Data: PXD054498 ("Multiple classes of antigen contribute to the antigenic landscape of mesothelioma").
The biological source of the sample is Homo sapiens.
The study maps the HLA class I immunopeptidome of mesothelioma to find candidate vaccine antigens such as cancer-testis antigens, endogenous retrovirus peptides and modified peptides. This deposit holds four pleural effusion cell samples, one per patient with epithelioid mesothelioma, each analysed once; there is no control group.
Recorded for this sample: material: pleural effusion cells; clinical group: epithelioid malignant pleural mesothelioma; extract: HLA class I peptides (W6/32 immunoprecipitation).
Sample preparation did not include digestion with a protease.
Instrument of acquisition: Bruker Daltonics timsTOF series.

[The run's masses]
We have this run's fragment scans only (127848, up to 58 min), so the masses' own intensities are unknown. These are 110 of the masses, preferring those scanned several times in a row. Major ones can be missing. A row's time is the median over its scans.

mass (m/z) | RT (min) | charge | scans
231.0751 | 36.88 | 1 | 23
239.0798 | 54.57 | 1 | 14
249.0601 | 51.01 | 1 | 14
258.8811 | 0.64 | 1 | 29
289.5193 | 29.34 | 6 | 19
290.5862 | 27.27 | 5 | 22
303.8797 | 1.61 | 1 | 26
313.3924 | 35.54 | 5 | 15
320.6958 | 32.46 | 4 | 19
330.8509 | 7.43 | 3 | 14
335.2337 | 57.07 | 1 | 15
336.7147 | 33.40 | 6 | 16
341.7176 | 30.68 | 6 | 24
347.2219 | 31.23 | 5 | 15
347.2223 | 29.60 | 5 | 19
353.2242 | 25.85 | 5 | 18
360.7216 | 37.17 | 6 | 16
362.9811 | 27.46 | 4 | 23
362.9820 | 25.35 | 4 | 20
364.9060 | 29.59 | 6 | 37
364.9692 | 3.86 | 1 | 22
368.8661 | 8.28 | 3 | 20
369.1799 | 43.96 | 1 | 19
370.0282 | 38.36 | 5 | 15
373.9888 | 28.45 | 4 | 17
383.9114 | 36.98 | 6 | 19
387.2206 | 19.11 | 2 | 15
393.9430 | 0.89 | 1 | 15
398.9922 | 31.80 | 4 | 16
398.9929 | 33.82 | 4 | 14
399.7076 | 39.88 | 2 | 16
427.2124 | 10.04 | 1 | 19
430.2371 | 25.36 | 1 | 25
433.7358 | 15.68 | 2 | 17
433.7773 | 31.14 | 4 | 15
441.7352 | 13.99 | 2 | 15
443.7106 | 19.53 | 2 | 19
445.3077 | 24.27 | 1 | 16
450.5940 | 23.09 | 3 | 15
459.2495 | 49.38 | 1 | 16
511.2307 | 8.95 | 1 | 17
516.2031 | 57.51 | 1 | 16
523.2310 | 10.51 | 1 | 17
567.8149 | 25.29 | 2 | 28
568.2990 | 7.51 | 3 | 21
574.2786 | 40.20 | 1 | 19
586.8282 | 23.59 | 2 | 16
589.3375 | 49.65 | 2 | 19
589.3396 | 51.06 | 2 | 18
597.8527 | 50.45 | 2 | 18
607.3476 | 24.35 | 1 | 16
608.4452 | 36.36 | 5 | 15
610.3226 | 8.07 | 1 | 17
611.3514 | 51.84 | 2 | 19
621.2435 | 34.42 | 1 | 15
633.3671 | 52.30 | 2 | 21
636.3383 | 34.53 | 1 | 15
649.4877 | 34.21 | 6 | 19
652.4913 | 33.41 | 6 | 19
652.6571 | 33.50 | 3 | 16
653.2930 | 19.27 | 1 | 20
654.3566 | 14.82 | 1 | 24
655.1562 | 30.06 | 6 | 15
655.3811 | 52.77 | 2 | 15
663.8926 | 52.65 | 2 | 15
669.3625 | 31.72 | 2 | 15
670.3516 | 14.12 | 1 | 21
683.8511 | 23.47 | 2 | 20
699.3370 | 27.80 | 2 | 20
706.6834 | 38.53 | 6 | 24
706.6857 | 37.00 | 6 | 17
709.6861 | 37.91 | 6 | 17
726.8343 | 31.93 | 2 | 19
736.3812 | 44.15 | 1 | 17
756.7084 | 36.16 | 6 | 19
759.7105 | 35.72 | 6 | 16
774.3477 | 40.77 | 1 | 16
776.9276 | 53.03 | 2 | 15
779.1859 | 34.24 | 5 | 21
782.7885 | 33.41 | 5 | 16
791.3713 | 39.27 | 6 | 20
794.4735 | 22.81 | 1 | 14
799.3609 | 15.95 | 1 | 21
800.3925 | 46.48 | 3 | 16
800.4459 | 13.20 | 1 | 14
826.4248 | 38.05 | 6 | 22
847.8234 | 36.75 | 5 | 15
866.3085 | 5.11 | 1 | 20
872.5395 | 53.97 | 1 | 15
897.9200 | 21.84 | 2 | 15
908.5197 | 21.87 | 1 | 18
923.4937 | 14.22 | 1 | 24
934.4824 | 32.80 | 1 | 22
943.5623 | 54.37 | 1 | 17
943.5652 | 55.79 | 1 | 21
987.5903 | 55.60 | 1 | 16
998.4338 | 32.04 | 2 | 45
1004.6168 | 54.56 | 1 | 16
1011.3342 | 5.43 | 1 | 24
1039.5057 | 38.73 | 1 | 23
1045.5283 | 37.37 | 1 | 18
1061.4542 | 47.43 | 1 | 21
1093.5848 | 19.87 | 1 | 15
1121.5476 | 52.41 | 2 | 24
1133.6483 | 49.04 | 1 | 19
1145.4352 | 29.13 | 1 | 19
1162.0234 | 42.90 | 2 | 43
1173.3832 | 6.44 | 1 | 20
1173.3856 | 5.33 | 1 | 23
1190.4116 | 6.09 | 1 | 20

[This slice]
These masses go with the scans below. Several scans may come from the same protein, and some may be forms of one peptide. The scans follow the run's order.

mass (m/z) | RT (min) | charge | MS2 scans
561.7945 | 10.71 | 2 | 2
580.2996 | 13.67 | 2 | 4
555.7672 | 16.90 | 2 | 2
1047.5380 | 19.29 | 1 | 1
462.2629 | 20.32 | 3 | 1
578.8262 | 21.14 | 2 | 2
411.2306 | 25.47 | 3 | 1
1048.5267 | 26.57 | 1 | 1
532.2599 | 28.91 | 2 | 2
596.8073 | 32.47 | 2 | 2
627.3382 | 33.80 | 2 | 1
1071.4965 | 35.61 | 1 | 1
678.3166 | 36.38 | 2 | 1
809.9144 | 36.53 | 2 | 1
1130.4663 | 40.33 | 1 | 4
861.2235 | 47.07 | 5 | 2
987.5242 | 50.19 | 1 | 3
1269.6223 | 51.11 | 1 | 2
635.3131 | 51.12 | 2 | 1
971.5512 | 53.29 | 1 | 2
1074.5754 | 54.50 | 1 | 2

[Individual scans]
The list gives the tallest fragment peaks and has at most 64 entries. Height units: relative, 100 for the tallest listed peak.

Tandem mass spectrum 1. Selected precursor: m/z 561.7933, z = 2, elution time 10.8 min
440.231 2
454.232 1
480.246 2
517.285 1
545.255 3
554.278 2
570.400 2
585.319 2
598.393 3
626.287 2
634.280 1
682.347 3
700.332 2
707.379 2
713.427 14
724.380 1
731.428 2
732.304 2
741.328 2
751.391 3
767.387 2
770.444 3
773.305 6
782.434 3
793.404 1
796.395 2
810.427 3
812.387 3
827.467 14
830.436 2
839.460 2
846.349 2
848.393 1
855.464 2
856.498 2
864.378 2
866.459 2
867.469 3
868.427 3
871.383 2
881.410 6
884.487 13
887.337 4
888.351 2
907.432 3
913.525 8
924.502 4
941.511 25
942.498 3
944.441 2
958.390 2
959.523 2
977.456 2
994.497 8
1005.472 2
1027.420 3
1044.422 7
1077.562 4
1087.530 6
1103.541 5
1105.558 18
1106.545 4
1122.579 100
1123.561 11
Leading candidate: KIRSLDNGGY
Confidence: 99%
Marked peaks: a5 at 570.400, b5 at 598.393, b6 at 713.427, b7-NH3 at 810.427, b7 at 827.467, a8 at 856.498, y8-NH3 at 864.378, b8-NH3 at 867.469, y8 at 881.410, b8 at 884.487, a9 at 913.525, b9-NH3 at 924.502, b9 at 941.511, y9-NH3 at 977.456, y9 at 994.497, precursor at 1122.579

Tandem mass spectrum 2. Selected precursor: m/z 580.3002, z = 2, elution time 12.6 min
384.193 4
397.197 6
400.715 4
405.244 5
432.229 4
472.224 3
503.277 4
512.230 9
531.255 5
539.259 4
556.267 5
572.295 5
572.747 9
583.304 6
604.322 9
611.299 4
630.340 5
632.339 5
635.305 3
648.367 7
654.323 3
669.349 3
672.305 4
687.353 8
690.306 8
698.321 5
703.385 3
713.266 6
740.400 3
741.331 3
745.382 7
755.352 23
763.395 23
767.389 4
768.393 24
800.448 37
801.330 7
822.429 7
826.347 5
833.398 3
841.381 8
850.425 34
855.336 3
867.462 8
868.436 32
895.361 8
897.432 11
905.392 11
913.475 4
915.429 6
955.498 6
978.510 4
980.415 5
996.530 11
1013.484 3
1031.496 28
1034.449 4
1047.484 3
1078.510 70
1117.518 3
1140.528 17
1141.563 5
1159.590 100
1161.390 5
Leading candidate: KYLGSVDSKY
Confidence: 99%
Marked peaks: b3 at 405.244, y4 at 512.230, y5 at 611.299, b6 at 648.367, y6 at 698.321, b7-H2O at 745.382, y7 at 755.352, b7 at 763.395, a8 at 822.429, b8-NH3 at 833.398, b8 at 850.425, y8 at 868.436, b9 at 978.510, y9-H2O at 1013.484, y9 at 1031.496, precursor at 1159.590

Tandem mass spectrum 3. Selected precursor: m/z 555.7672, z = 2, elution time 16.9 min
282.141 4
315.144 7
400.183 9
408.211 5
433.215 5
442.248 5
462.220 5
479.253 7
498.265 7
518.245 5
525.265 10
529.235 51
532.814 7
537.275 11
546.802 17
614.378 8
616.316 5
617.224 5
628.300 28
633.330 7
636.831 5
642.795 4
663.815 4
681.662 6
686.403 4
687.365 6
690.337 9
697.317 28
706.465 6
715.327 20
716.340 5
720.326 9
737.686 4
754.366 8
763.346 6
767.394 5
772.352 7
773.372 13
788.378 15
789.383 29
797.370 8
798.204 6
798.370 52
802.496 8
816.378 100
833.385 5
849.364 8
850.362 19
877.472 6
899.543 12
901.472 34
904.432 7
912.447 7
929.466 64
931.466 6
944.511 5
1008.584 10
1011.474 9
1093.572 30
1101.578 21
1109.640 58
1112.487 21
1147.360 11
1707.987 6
Leading candidate: RENEVSTLY
Confidence: 95%
Marked peaks: b3 at 400.183, b4 at 529.235, b5 at 628.300, b6-H2O at 697.317, b6 at 715.327, b6 isotope at 716.340, a7 at 788.378, b7-H2O at 798.370, b7 at 816.378, a8 at 901.472, b8-NH3 at 912.447, b8 at 929.466

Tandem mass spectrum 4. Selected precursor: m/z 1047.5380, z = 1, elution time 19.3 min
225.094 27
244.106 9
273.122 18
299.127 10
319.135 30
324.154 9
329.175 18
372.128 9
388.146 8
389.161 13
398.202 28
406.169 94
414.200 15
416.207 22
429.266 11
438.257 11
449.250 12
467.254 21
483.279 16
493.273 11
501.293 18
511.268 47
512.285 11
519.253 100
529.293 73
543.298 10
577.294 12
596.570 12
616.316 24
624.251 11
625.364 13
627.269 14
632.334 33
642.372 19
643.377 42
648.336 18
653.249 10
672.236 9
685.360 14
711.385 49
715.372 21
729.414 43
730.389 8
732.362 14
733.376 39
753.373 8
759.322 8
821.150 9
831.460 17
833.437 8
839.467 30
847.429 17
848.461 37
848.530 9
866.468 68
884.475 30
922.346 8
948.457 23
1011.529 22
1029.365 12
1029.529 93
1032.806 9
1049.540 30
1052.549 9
Leading candidate: VTNTIISHY
Confidence: 99%
Marked peaks: SH internal at 225.094, y2 at 319.135, NTI internal at 329.175, b4-H2O at 398.202, y3 at 406.169, b4 at 416.207, a5 at 501.293, b5-H2O at 511.268, b5-NH3 at 512.285, y4 at 519.253, b5 at 529.293, b6-NH3 at 625.364, y5 at 632.334, b6 at 642.372, b7-H2O at 711.385, y6-H2O at 715.372, b7 at 729.414, y6 at 733.376, y7 at 847.429, b8-H2O at 848.461, b8 at 866.468, y8 at 948.457, precursor-H2O at 1029.529

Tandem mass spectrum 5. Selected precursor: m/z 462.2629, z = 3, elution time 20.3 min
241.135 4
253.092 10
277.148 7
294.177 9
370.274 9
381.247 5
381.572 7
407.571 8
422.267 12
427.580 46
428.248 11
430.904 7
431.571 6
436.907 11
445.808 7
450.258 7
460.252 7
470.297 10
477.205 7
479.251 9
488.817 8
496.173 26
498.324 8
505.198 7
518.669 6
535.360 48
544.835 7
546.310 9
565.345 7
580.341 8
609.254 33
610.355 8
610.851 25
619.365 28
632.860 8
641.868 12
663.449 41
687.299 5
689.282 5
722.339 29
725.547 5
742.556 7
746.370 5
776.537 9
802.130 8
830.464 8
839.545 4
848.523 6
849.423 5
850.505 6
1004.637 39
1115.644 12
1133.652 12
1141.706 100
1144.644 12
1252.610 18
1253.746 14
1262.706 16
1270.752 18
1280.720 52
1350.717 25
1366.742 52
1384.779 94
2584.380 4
Leading candidate: NEHDLLKLKKF
Confidence: 99%
Marked peaks: y2-NH3 at 277.148, y2 at 294.177, KLK internal at 370.274, y3 at 422.267, DLLK internal at 470.297, HDLL internal at 479.251, b4 at 496.173, y4 at 535.360, b9^2+ at 546.310, b5 at 609.254, b10^2+ at 610.355, y5 at 663.449, b6 at 722.339, y6 at 776.537, y8 at 1004.637, y9 at 1141.706, y10 at 1270.752, precursor at 1384.779

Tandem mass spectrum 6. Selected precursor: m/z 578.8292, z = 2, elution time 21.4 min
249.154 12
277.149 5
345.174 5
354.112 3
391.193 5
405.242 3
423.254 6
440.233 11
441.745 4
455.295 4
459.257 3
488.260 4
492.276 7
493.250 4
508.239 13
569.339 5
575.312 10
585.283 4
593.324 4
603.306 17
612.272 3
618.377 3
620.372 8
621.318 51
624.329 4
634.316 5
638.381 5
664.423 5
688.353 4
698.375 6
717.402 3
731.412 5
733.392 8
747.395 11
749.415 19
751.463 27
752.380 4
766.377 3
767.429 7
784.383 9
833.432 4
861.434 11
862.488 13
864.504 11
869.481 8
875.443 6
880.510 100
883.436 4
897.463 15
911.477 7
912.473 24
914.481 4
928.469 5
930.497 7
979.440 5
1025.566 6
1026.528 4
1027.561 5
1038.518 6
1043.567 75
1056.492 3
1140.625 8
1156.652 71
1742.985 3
Leading candidate: LYESKLYKI
Confidence: 99%
Marked peaks: a2 at 249.154, b2 at 277.149, ESK internal at 345.174, y3-H2O at 405.242, y3 at 423.254, b7-H2O^2+ at 440.233, SKLY internal at 492.276, YESK internal at 508.239, a5 at 593.324, b5-H2O at 603.306, b5 at 621.318, y5 at 664.423, y6 at 751.463, y7-H2O at 862.488, y7 at 880.510, b7 at 897.463, b8 at 1025.566, y8-NH3 at 1026.528, y8 at 1043.567, precursor at 1156.652
Looks chimeric with: VQKVDQYLY, charge 2, m/z 578.30; its peaks: b4 at 455.295, b6 at 698.375, b7 at 861.434, y7 at 928.469

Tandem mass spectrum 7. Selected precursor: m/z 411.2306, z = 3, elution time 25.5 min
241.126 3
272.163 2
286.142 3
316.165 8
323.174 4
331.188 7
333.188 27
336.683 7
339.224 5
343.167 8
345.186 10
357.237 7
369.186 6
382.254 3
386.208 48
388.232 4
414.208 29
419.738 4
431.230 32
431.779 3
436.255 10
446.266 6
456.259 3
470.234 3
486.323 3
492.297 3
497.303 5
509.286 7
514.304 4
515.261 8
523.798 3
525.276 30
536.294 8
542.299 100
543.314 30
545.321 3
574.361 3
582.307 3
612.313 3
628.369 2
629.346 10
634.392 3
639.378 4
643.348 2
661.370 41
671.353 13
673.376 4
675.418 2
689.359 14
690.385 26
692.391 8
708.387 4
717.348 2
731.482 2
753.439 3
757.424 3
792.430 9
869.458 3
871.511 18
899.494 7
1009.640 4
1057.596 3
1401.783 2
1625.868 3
Leading candidate: REGAKFPIKW
Confidence: 99%
Marked peaks: y4^2+ at 272.163, b2 at 286.142, y2-NH3 at 316.165, y2 at 333.188, b6-NH3^2+ at 336.683, b3 at 343.167, b6^2+ at 345.186, a4 at 386.208, b4 at 414.208, y3 at 446.266, b9^2+ at 514.304, b5-NH3 at 525.276, b5 at 542.299, y4 at 543.314, a6 at 661.370, b6-H2O at 671.353, y5-NH3 at 673.376, b6 at 689.359, y5 at 690.385, a8 at 871.511, b8 at 899.494, y9-H2O at 1057.596

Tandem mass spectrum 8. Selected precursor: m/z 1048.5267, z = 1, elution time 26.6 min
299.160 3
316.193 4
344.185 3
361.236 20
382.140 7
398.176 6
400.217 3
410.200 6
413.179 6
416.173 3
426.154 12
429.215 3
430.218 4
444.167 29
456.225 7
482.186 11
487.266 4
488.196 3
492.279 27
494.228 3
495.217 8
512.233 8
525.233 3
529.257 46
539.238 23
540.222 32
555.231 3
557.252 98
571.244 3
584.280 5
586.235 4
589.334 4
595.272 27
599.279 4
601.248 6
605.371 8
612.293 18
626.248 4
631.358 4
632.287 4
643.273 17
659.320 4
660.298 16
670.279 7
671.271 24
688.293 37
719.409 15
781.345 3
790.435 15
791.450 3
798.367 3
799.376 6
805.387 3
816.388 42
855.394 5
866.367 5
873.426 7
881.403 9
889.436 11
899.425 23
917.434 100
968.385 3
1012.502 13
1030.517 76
Leading candidate: EEANLMKTL
Confidence: 99%
Marked peaks: y3 at 361.236, a4 at 416.173, b4-H2O at 426.154, b4 at 444.167, NLMK internal at 487.266, y4 at 492.279, a5 at 529.257, b5-H2O at 539.238, b5-NH3 at 540.222, b5 at 557.252, y5 at 605.371, a6 at 660.298, b6-H2O at 670.279, b6-NH3 at 671.271, b6 at 688.293, y6 at 719.409, y7 at 790.435, y7 isotope at 791.450, b7-H2O at 798.367, b7-NH3 at 799.376, b7 at 816.388, a8 at 889.436, b8-H2O at 899.425, b8 at 917.434, precursor-H2O at 1030.517

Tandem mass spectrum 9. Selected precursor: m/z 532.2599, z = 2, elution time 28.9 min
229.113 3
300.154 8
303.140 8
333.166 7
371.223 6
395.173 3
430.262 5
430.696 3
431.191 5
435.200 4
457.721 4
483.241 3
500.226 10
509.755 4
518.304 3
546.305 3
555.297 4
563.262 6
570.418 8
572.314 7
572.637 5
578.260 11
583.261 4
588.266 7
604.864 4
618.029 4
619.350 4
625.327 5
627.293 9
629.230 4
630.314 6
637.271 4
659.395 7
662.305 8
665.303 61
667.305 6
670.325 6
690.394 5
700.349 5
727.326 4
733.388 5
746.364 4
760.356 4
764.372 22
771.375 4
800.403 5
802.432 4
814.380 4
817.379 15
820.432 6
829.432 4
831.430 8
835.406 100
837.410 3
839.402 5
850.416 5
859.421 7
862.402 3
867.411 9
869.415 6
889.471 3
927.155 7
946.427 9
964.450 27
Leading candidate: VEAVSFQHF
Confidence: 99%
Marked peaks: b2 at 229.113, b3 at 300.154, y2 at 303.140, y5^2+ at 333.166, y3 at 431.191, SFQH internal at 500.226, y4 at 578.260, y5 at 665.303, y6-H2O at 746.364, y6 at 764.372, y7-H2O at 817.379, y7 at 835.406, y8-H2O at 946.427, y8 at 964.450

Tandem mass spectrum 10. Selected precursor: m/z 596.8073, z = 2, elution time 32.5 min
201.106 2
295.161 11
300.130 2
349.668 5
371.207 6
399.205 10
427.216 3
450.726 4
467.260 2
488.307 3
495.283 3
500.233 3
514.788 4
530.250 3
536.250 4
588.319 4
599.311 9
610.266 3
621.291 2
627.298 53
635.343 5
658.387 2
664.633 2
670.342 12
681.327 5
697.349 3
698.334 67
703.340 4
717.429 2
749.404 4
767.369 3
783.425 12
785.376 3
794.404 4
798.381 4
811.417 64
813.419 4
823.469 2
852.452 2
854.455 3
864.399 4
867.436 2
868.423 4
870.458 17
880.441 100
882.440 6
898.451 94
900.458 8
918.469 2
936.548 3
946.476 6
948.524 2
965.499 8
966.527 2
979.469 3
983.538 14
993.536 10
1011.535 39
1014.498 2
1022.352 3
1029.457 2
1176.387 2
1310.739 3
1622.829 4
Leading candidate: RNQPMALSLY
Confidence: 99%
Marked peaks: y2 at 295.161, PMA internal at 300.130, b6^2+ at 349.668, a3 at 371.207, b3 at 399.205, y4 at 495.283, a5 at 599.311, b5-NH3 at 610.266, b5 at 627.298, a6 at 670.342, y6 at 697.349, b6 at 698.334, a7 at 783.425, y7 at 794.404, b7 at 811.417, a8 at 870.458, b8-H2O at 880.441, b8 at 898.451, a9 at 983.538, b9-H2O at 993.536, b9 at 1011.535

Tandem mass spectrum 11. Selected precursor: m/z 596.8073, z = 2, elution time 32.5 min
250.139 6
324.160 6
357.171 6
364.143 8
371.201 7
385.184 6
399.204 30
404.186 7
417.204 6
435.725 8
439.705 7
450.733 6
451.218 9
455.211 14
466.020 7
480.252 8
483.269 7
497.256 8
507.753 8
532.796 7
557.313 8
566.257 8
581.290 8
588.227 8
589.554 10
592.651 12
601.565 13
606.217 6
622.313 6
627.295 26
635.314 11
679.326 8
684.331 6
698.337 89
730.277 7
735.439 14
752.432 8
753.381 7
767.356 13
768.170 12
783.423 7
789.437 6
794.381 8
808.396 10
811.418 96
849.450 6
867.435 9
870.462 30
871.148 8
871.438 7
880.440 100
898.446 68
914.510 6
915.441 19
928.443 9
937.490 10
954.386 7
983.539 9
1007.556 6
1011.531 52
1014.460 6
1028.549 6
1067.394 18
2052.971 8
The same precursor as scan 10 and at about the same time. Recurring here: scan 10's b3, b5, b6, b7, b8 and b9.
Leading candidate: RNQPMALSLY
Confidence: 99%
Marked peaks: b3 at 399.204, b9-H2O^2+ at 497.256, b5 at 627.295, y6-H2O at 679.326, b6 at 698.337, a7 at 783.423, b7 at 811.418, a8 at 870.462, b8-H2O at 880.440, b8 at 898.446, a9 at 983.539, b9 at 1011.531

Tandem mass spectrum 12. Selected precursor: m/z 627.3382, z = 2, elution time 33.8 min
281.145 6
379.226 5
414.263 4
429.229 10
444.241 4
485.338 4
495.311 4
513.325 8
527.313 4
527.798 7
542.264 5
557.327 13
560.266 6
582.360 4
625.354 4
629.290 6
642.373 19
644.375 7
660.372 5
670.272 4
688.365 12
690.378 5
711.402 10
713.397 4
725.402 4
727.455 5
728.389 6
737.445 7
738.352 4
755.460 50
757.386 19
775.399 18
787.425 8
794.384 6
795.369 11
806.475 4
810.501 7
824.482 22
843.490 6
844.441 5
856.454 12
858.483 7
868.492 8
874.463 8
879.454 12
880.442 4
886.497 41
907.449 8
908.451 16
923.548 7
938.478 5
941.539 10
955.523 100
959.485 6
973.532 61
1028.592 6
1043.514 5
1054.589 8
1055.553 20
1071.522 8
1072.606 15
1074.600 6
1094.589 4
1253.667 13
Leading candidate: VVKSVELMSVY
Confidence: 99%
Marked peaks: y2 at 281.145, b4 at 414.263, SVEL internal at 429.229, KSVE internal at 444.241, a5 at 485.338, b5-H2O at 495.311, b5 at 513.325, b10-H2O^2+ at 527.798, b6-NH3 at 625.354, b6 at 642.373, a7 at 727.455, b7-H2O at 737.445, b7 at 755.460, b8-H2O at 868.492, b8 at 886.497, b9-H2O at 955.523, b9 at 973.532, b10-H2O at 1054.589, y9 at 1055.553, b10 at 1072.606, precursor at 1253.667

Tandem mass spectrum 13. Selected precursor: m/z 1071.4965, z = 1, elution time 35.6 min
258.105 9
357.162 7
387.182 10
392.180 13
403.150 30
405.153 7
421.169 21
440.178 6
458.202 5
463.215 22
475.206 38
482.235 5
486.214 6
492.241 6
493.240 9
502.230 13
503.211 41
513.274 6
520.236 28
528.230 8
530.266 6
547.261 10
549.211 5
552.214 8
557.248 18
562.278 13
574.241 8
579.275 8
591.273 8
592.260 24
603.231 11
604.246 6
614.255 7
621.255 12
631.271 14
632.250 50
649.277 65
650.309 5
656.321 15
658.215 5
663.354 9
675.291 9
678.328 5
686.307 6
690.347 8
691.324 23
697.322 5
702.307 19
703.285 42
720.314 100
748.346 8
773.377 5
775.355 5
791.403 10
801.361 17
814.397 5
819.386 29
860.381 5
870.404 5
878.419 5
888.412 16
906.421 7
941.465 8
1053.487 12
Leading candidate: QEYVEAVSF
Confidence: 99%
Marked peaks: b2 at 258.105, EAVS internal at 387.182, EYV internal at 392.180, b3 at 421.169, YVEA internal at 463.215, a4 at 492.241, b4-H2O at 502.230, b4-NH3 at 503.211, b4 at 520.236, b5-H2O at 631.271, b5-NH3 at 632.250, b5 at 649.277, b6-H2O at 702.307, b6-NH3 at 703.285, b6 at 720.314, b7-H2O at 801.361, y7 at 814.397, b7 at 819.386, a8 at 878.419, b8-H2O at 888.412, b8 at 906.421, precursor-H2O at 1053.487

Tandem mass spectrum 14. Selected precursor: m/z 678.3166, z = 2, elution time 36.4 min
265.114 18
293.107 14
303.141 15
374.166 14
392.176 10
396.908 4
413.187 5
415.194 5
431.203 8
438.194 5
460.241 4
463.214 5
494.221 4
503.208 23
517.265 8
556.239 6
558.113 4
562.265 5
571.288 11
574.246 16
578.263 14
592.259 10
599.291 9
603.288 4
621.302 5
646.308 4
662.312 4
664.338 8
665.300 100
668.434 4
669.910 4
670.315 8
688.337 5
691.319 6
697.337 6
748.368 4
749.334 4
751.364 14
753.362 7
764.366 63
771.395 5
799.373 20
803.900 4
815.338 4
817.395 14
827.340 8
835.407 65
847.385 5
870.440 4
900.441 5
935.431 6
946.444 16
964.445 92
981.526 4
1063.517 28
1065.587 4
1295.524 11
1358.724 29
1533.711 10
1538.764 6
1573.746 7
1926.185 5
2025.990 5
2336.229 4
Relative to scan 9, this peptide measures about 292.11 Da heavier. The peaks in common include that scan's y2, y4, y5, y6, y7 and y8. Moved by the same mass: that scan's b3 to 592.259 (b5 here).
Leading candidate: EYVEAVSFQHF
Confidence: 99%
Marked peaks: a2 at 265.114, b2 at 293.107, y2 at 303.141, b3-H2O at 374.166, b3 at 392.176, y3-H2O at 413.187, y3 at 431.203, YVEA internal at 463.214, b4-H2O at 503.208, b5-H2O at 574.246, y4 at 578.263, b5 at 592.259, y5 at 665.300, b6 at 691.319, y6 at 764.366, y7-H2O at 817.395, y7 at 835.407, y8-H2O at 946.444, y8 at 964.445, y9 at 1063.517

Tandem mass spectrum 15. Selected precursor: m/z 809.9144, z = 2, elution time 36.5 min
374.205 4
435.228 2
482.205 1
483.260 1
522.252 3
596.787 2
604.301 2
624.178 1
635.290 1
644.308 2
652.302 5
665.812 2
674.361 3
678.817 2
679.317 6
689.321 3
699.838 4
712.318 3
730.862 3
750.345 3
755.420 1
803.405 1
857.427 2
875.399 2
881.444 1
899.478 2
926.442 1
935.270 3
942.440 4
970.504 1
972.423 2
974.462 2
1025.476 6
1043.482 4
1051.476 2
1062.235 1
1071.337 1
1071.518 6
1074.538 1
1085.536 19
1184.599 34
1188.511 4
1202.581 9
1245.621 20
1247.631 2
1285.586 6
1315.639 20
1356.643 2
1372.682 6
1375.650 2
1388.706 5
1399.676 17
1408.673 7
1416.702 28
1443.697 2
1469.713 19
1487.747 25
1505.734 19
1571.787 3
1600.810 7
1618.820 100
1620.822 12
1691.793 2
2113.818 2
Leading candidate: IPYPGRTNADVMTAL
Confidence: 99%
Marked peaks: b3 at 374.205, y4 at 435.228, b13-H2O^2+ at 699.838, b8-H2O at 881.444, b8 at 899.478, b9 at 970.504, y10-NH3 at 1074.538, b10 at 1085.536, b11 at 1184.599, y12 at 1245.621, b12 at 1315.639, a13 at 1388.706, b13-NH3 at 1399.676, y13 at 1408.673, b13 at 1416.702, b14-H2O at 1469.713, b14 at 1487.747, y14 at 1505.734, precursor at 1618.820

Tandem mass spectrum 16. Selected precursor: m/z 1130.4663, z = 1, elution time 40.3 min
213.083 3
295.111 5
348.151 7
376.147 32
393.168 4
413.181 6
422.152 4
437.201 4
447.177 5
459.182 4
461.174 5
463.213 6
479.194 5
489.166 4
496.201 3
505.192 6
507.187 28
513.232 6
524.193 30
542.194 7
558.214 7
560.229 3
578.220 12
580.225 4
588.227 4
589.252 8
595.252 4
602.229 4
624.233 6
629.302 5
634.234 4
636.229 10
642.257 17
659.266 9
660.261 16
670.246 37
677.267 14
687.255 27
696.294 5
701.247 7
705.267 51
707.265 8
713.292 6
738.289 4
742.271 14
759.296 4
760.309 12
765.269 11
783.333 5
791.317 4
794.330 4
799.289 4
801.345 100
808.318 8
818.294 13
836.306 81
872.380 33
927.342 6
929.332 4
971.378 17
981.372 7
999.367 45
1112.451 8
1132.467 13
Leading candidate: EEAPDYMYL
Confidence: 99%
Marked peaks: PD internal at 213.083, YM internal at 295.111, PDY internal at 376.147, APDY internal at 447.177, PDYM internal at 507.187, b5-H2O at 524.193, PDYMY internal at 670.246, a6 at 677.267, b6-H2O at 687.255, b6 at 705.267, y6-H2O at 783.333, y6 at 801.345, a7 at 808.318, b7-H2O at 818.294, b7 at 836.306, y7 at 872.380, a8 at 971.378, b8 at 999.367, precursor-H2O at 1112.451

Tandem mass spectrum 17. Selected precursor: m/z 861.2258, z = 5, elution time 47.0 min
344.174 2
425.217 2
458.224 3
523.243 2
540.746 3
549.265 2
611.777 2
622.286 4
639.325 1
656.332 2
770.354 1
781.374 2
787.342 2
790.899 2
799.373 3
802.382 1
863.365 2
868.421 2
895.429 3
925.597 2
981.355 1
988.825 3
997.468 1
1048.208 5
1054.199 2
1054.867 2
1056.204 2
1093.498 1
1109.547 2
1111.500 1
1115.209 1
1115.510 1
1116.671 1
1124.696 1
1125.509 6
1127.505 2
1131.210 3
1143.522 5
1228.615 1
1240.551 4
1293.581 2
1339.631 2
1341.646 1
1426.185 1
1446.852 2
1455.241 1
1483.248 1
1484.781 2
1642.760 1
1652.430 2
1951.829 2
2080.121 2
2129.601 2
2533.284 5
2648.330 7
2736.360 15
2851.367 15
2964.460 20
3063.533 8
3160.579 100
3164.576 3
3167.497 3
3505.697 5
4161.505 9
Leading candidate: no peptide assigned

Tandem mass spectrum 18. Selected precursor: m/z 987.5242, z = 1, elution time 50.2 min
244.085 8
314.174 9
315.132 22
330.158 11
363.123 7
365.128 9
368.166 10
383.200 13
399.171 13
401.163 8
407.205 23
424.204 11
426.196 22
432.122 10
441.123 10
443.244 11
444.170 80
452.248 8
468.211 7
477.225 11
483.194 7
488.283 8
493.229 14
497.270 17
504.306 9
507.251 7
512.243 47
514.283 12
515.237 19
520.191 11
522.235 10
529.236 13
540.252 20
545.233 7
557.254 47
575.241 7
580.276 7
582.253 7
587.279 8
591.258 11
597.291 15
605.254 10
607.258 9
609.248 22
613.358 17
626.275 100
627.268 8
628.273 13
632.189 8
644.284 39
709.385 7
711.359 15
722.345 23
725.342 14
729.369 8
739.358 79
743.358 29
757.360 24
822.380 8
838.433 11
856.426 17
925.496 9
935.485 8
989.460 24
Leading candidate: NEAELSLVL
Confidence: 99%
Marked peaks: b2 at 244.085, AEL internal at 314.174, b3 at 315.132, ELS internal at 330.158, ELSL internal at 443.244, b4 at 444.170, b5 at 557.254, b6-H2O at 626.275, b6-NH3 at 627.268, b6 at 644.284, a7 at 729.369, b7-H2O at 739.358, b7 at 757.360, b8-H2O at 838.433, b8 at 856.426

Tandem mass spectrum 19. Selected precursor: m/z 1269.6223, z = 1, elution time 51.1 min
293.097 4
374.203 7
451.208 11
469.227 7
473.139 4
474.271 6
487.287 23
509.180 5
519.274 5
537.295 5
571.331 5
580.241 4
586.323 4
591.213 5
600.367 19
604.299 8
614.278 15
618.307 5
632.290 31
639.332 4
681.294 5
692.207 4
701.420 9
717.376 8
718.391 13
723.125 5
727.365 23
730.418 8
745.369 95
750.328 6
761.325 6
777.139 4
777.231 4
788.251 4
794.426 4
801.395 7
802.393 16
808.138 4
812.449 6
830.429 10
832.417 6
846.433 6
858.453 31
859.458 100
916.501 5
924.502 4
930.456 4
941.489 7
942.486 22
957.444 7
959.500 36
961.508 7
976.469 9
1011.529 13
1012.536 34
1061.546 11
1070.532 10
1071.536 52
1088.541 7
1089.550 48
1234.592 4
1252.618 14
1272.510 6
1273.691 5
Leading candidate: EEPIYIITEY
Confidence: 99%
Marked peaks: PIY internal at 374.203, b4 at 469.227, PIYI internal at 487.287, PIYII internal at 600.367, a5 at 604.299, b5-H2O at 614.278, b5 at 632.290, PIYIIT internal at 701.420, a6 at 717.376, b6-H2O at 727.365, b6 at 745.369, y6 at 801.395, b7 at 858.453, b8-H2O at 941.489, b8 at 959.500, y8 at 1011.529, b9-H2O at 1070.532, b9 at 1088.541

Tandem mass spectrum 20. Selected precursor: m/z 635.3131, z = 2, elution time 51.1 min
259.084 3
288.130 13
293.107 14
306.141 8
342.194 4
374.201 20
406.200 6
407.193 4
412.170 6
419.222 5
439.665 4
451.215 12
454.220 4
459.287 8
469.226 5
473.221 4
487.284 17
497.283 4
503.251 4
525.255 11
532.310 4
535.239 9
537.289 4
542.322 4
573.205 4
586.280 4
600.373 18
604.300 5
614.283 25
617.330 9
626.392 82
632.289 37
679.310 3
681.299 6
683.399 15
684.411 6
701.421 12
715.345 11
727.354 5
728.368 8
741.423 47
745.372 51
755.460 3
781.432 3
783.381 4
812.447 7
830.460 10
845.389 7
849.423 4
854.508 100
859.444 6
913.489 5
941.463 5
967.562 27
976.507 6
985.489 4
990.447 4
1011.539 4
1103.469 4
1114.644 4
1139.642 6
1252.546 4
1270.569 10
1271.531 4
Same neutral mass as scan 19, at another charge and at about the same time. The peaks in common include scan 19's b4, b5, b6 and y8.
Leading candidate: EEPIYIITEY
Confidence: 99%
Marked peaks: y2-H2O at 293.107, PIY internal at 374.201, y3 at 412.170, b4-H2O at 451.215, b4 at 469.226, PIYI internal at 487.284, EPIY internal at 503.251, y4 at 525.255, PIYII internal at 600.373, a5 at 604.300, b5-H2O at 614.283, b5 at 632.289, PIYIIT internal at 701.421, b6-H2O at 727.354, b6 at 745.372, y6-H2O at 783.381, y8 at 1011.539

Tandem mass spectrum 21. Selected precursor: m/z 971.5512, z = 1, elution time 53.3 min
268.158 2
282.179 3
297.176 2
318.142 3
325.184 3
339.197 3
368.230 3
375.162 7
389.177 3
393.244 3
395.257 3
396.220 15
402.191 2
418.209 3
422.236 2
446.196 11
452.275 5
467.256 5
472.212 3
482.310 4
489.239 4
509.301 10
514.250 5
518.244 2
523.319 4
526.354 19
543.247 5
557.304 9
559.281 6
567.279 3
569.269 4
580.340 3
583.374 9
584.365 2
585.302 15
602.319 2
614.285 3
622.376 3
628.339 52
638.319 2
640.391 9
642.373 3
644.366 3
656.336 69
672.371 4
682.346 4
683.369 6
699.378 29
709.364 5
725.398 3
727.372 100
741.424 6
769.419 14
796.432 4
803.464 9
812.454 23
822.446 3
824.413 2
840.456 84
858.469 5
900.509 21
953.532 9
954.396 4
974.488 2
Leading candidate: APYGGPIALL
Confidence: 99%
Marked peaks: GPI internal at 268.158, PIA internal at 282.179, PYG internal at 318.142, GGPI internal at 325.184, GPIA internal at 339.197, PYGG internal at 375.162, b4 at 389.177, PIAL internal at 395.257, a5 at 418.209, b5 at 446.196, PYGGP internal at 472.212, y5 at 526.354, b6 at 543.247, y6 at 583.374, PYGGPI internal at 585.302, a7 at 628.339, b7-H2O at 638.319, y7 at 640.391, b7 at 656.336, a8 at 699.378, b8-H2O at 709.364, b8 at 727.372, y8 at 803.464, a9 at 812.454, b9-H2O at 822.446, b9 at 840.456, y9 at 900.509, precursor-H2O at 953.532

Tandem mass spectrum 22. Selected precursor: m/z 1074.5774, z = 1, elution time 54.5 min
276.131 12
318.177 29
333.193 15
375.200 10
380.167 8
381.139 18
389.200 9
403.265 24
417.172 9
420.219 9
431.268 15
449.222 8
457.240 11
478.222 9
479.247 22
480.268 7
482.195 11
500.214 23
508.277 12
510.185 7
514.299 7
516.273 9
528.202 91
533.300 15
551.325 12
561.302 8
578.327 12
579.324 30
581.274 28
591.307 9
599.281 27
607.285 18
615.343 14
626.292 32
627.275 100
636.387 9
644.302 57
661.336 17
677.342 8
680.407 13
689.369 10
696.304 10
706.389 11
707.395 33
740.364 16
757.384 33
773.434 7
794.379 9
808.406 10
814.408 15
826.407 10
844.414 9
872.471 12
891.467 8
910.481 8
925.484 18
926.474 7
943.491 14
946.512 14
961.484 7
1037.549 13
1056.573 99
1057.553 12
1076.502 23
Leading candidate: LFGPSLAQEL
Confidence: 99%
Marked peaks: b3 at 318.177, y3 at 389.200, b6 at 615.343, y7-NH3 at 740.364, y7 at 757.384, y8 at 814.408, b9-H2O at 925.484, b9-NH3 at 926.474, b9 at 943.491, y9 at 961.484, precursor-H2O at 1056.573, precursor-NH3 at 1057.553

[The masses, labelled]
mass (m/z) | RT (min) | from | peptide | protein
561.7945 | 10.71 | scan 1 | KIRSLDNGGY | LYN
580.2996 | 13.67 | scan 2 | KYLGSVDSKY | PACS1
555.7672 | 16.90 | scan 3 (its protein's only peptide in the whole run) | RENEVSTLY | MLKL (rests on one peptide)
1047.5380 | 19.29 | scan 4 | VTNTIISHY | NOP2
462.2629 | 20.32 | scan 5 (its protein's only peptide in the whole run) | NEHDLLKLKKF | VPS4B (rests on one peptide)
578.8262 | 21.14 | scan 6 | LYESKLYKI | CSNK1A1
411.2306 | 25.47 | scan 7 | REGAKFPIKW | LYN (or a close relative)
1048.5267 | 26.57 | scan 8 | EEANLMKTL | LYN
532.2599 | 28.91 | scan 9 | VEAVSFQHF | TSNAX
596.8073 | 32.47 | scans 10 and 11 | RNQPMALSLY | VPS16
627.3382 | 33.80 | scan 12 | VVKSVELMSVY | HPS3
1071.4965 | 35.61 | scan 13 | QEYVEAVSF | TSNAX
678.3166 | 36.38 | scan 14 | EYVEAVSFQHF | TSNAX
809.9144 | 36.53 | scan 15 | IPYPGRTNADVMTAL | LYN
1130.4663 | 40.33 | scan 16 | EEAPDYMYL | CSNK1A1
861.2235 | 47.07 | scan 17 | unknown | -
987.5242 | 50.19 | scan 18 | NEAELSLVL | VPS16
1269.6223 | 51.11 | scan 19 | EEPIYIITEY | LYN
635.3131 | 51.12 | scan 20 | EEPIYIITEY | LYN
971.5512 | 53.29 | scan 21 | APYGGPIALL | VPS16
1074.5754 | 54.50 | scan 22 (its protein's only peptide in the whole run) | LFGPSLAQEL | APRT (rests on one peptide)

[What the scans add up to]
- Scans 1, 7, 8, 15, 19 and 20: 5 peptides of Tyrosine-protein kinase Lyn (LYN, P07948). These scans cover residues 184-193, 289-297, 312-321, 400-409 and 442-456 of its 512 residues. 1 of the peptides could also come from a close relative.
- Scans 6 and 16: 2 peptides of Casein kinase I isoform alpha (CSNK1A1, P48729). These scans cover residues 58-66 and 269-277 of its 337 residues.
- Scans 9, 13 and 14: 3 peptides of Translin-associated protein X (TSNAX, Q99598). These scans cover residues 125-136 of its 290 residues.
- Scans 10, 11, 18 and 21: 3 peptides of Vacuolar protein sorting-associated protein 16 homolog (VPS16, Q9H269). These scans cover residues 41-50, 595-604 and 806-814 of its 839 residues.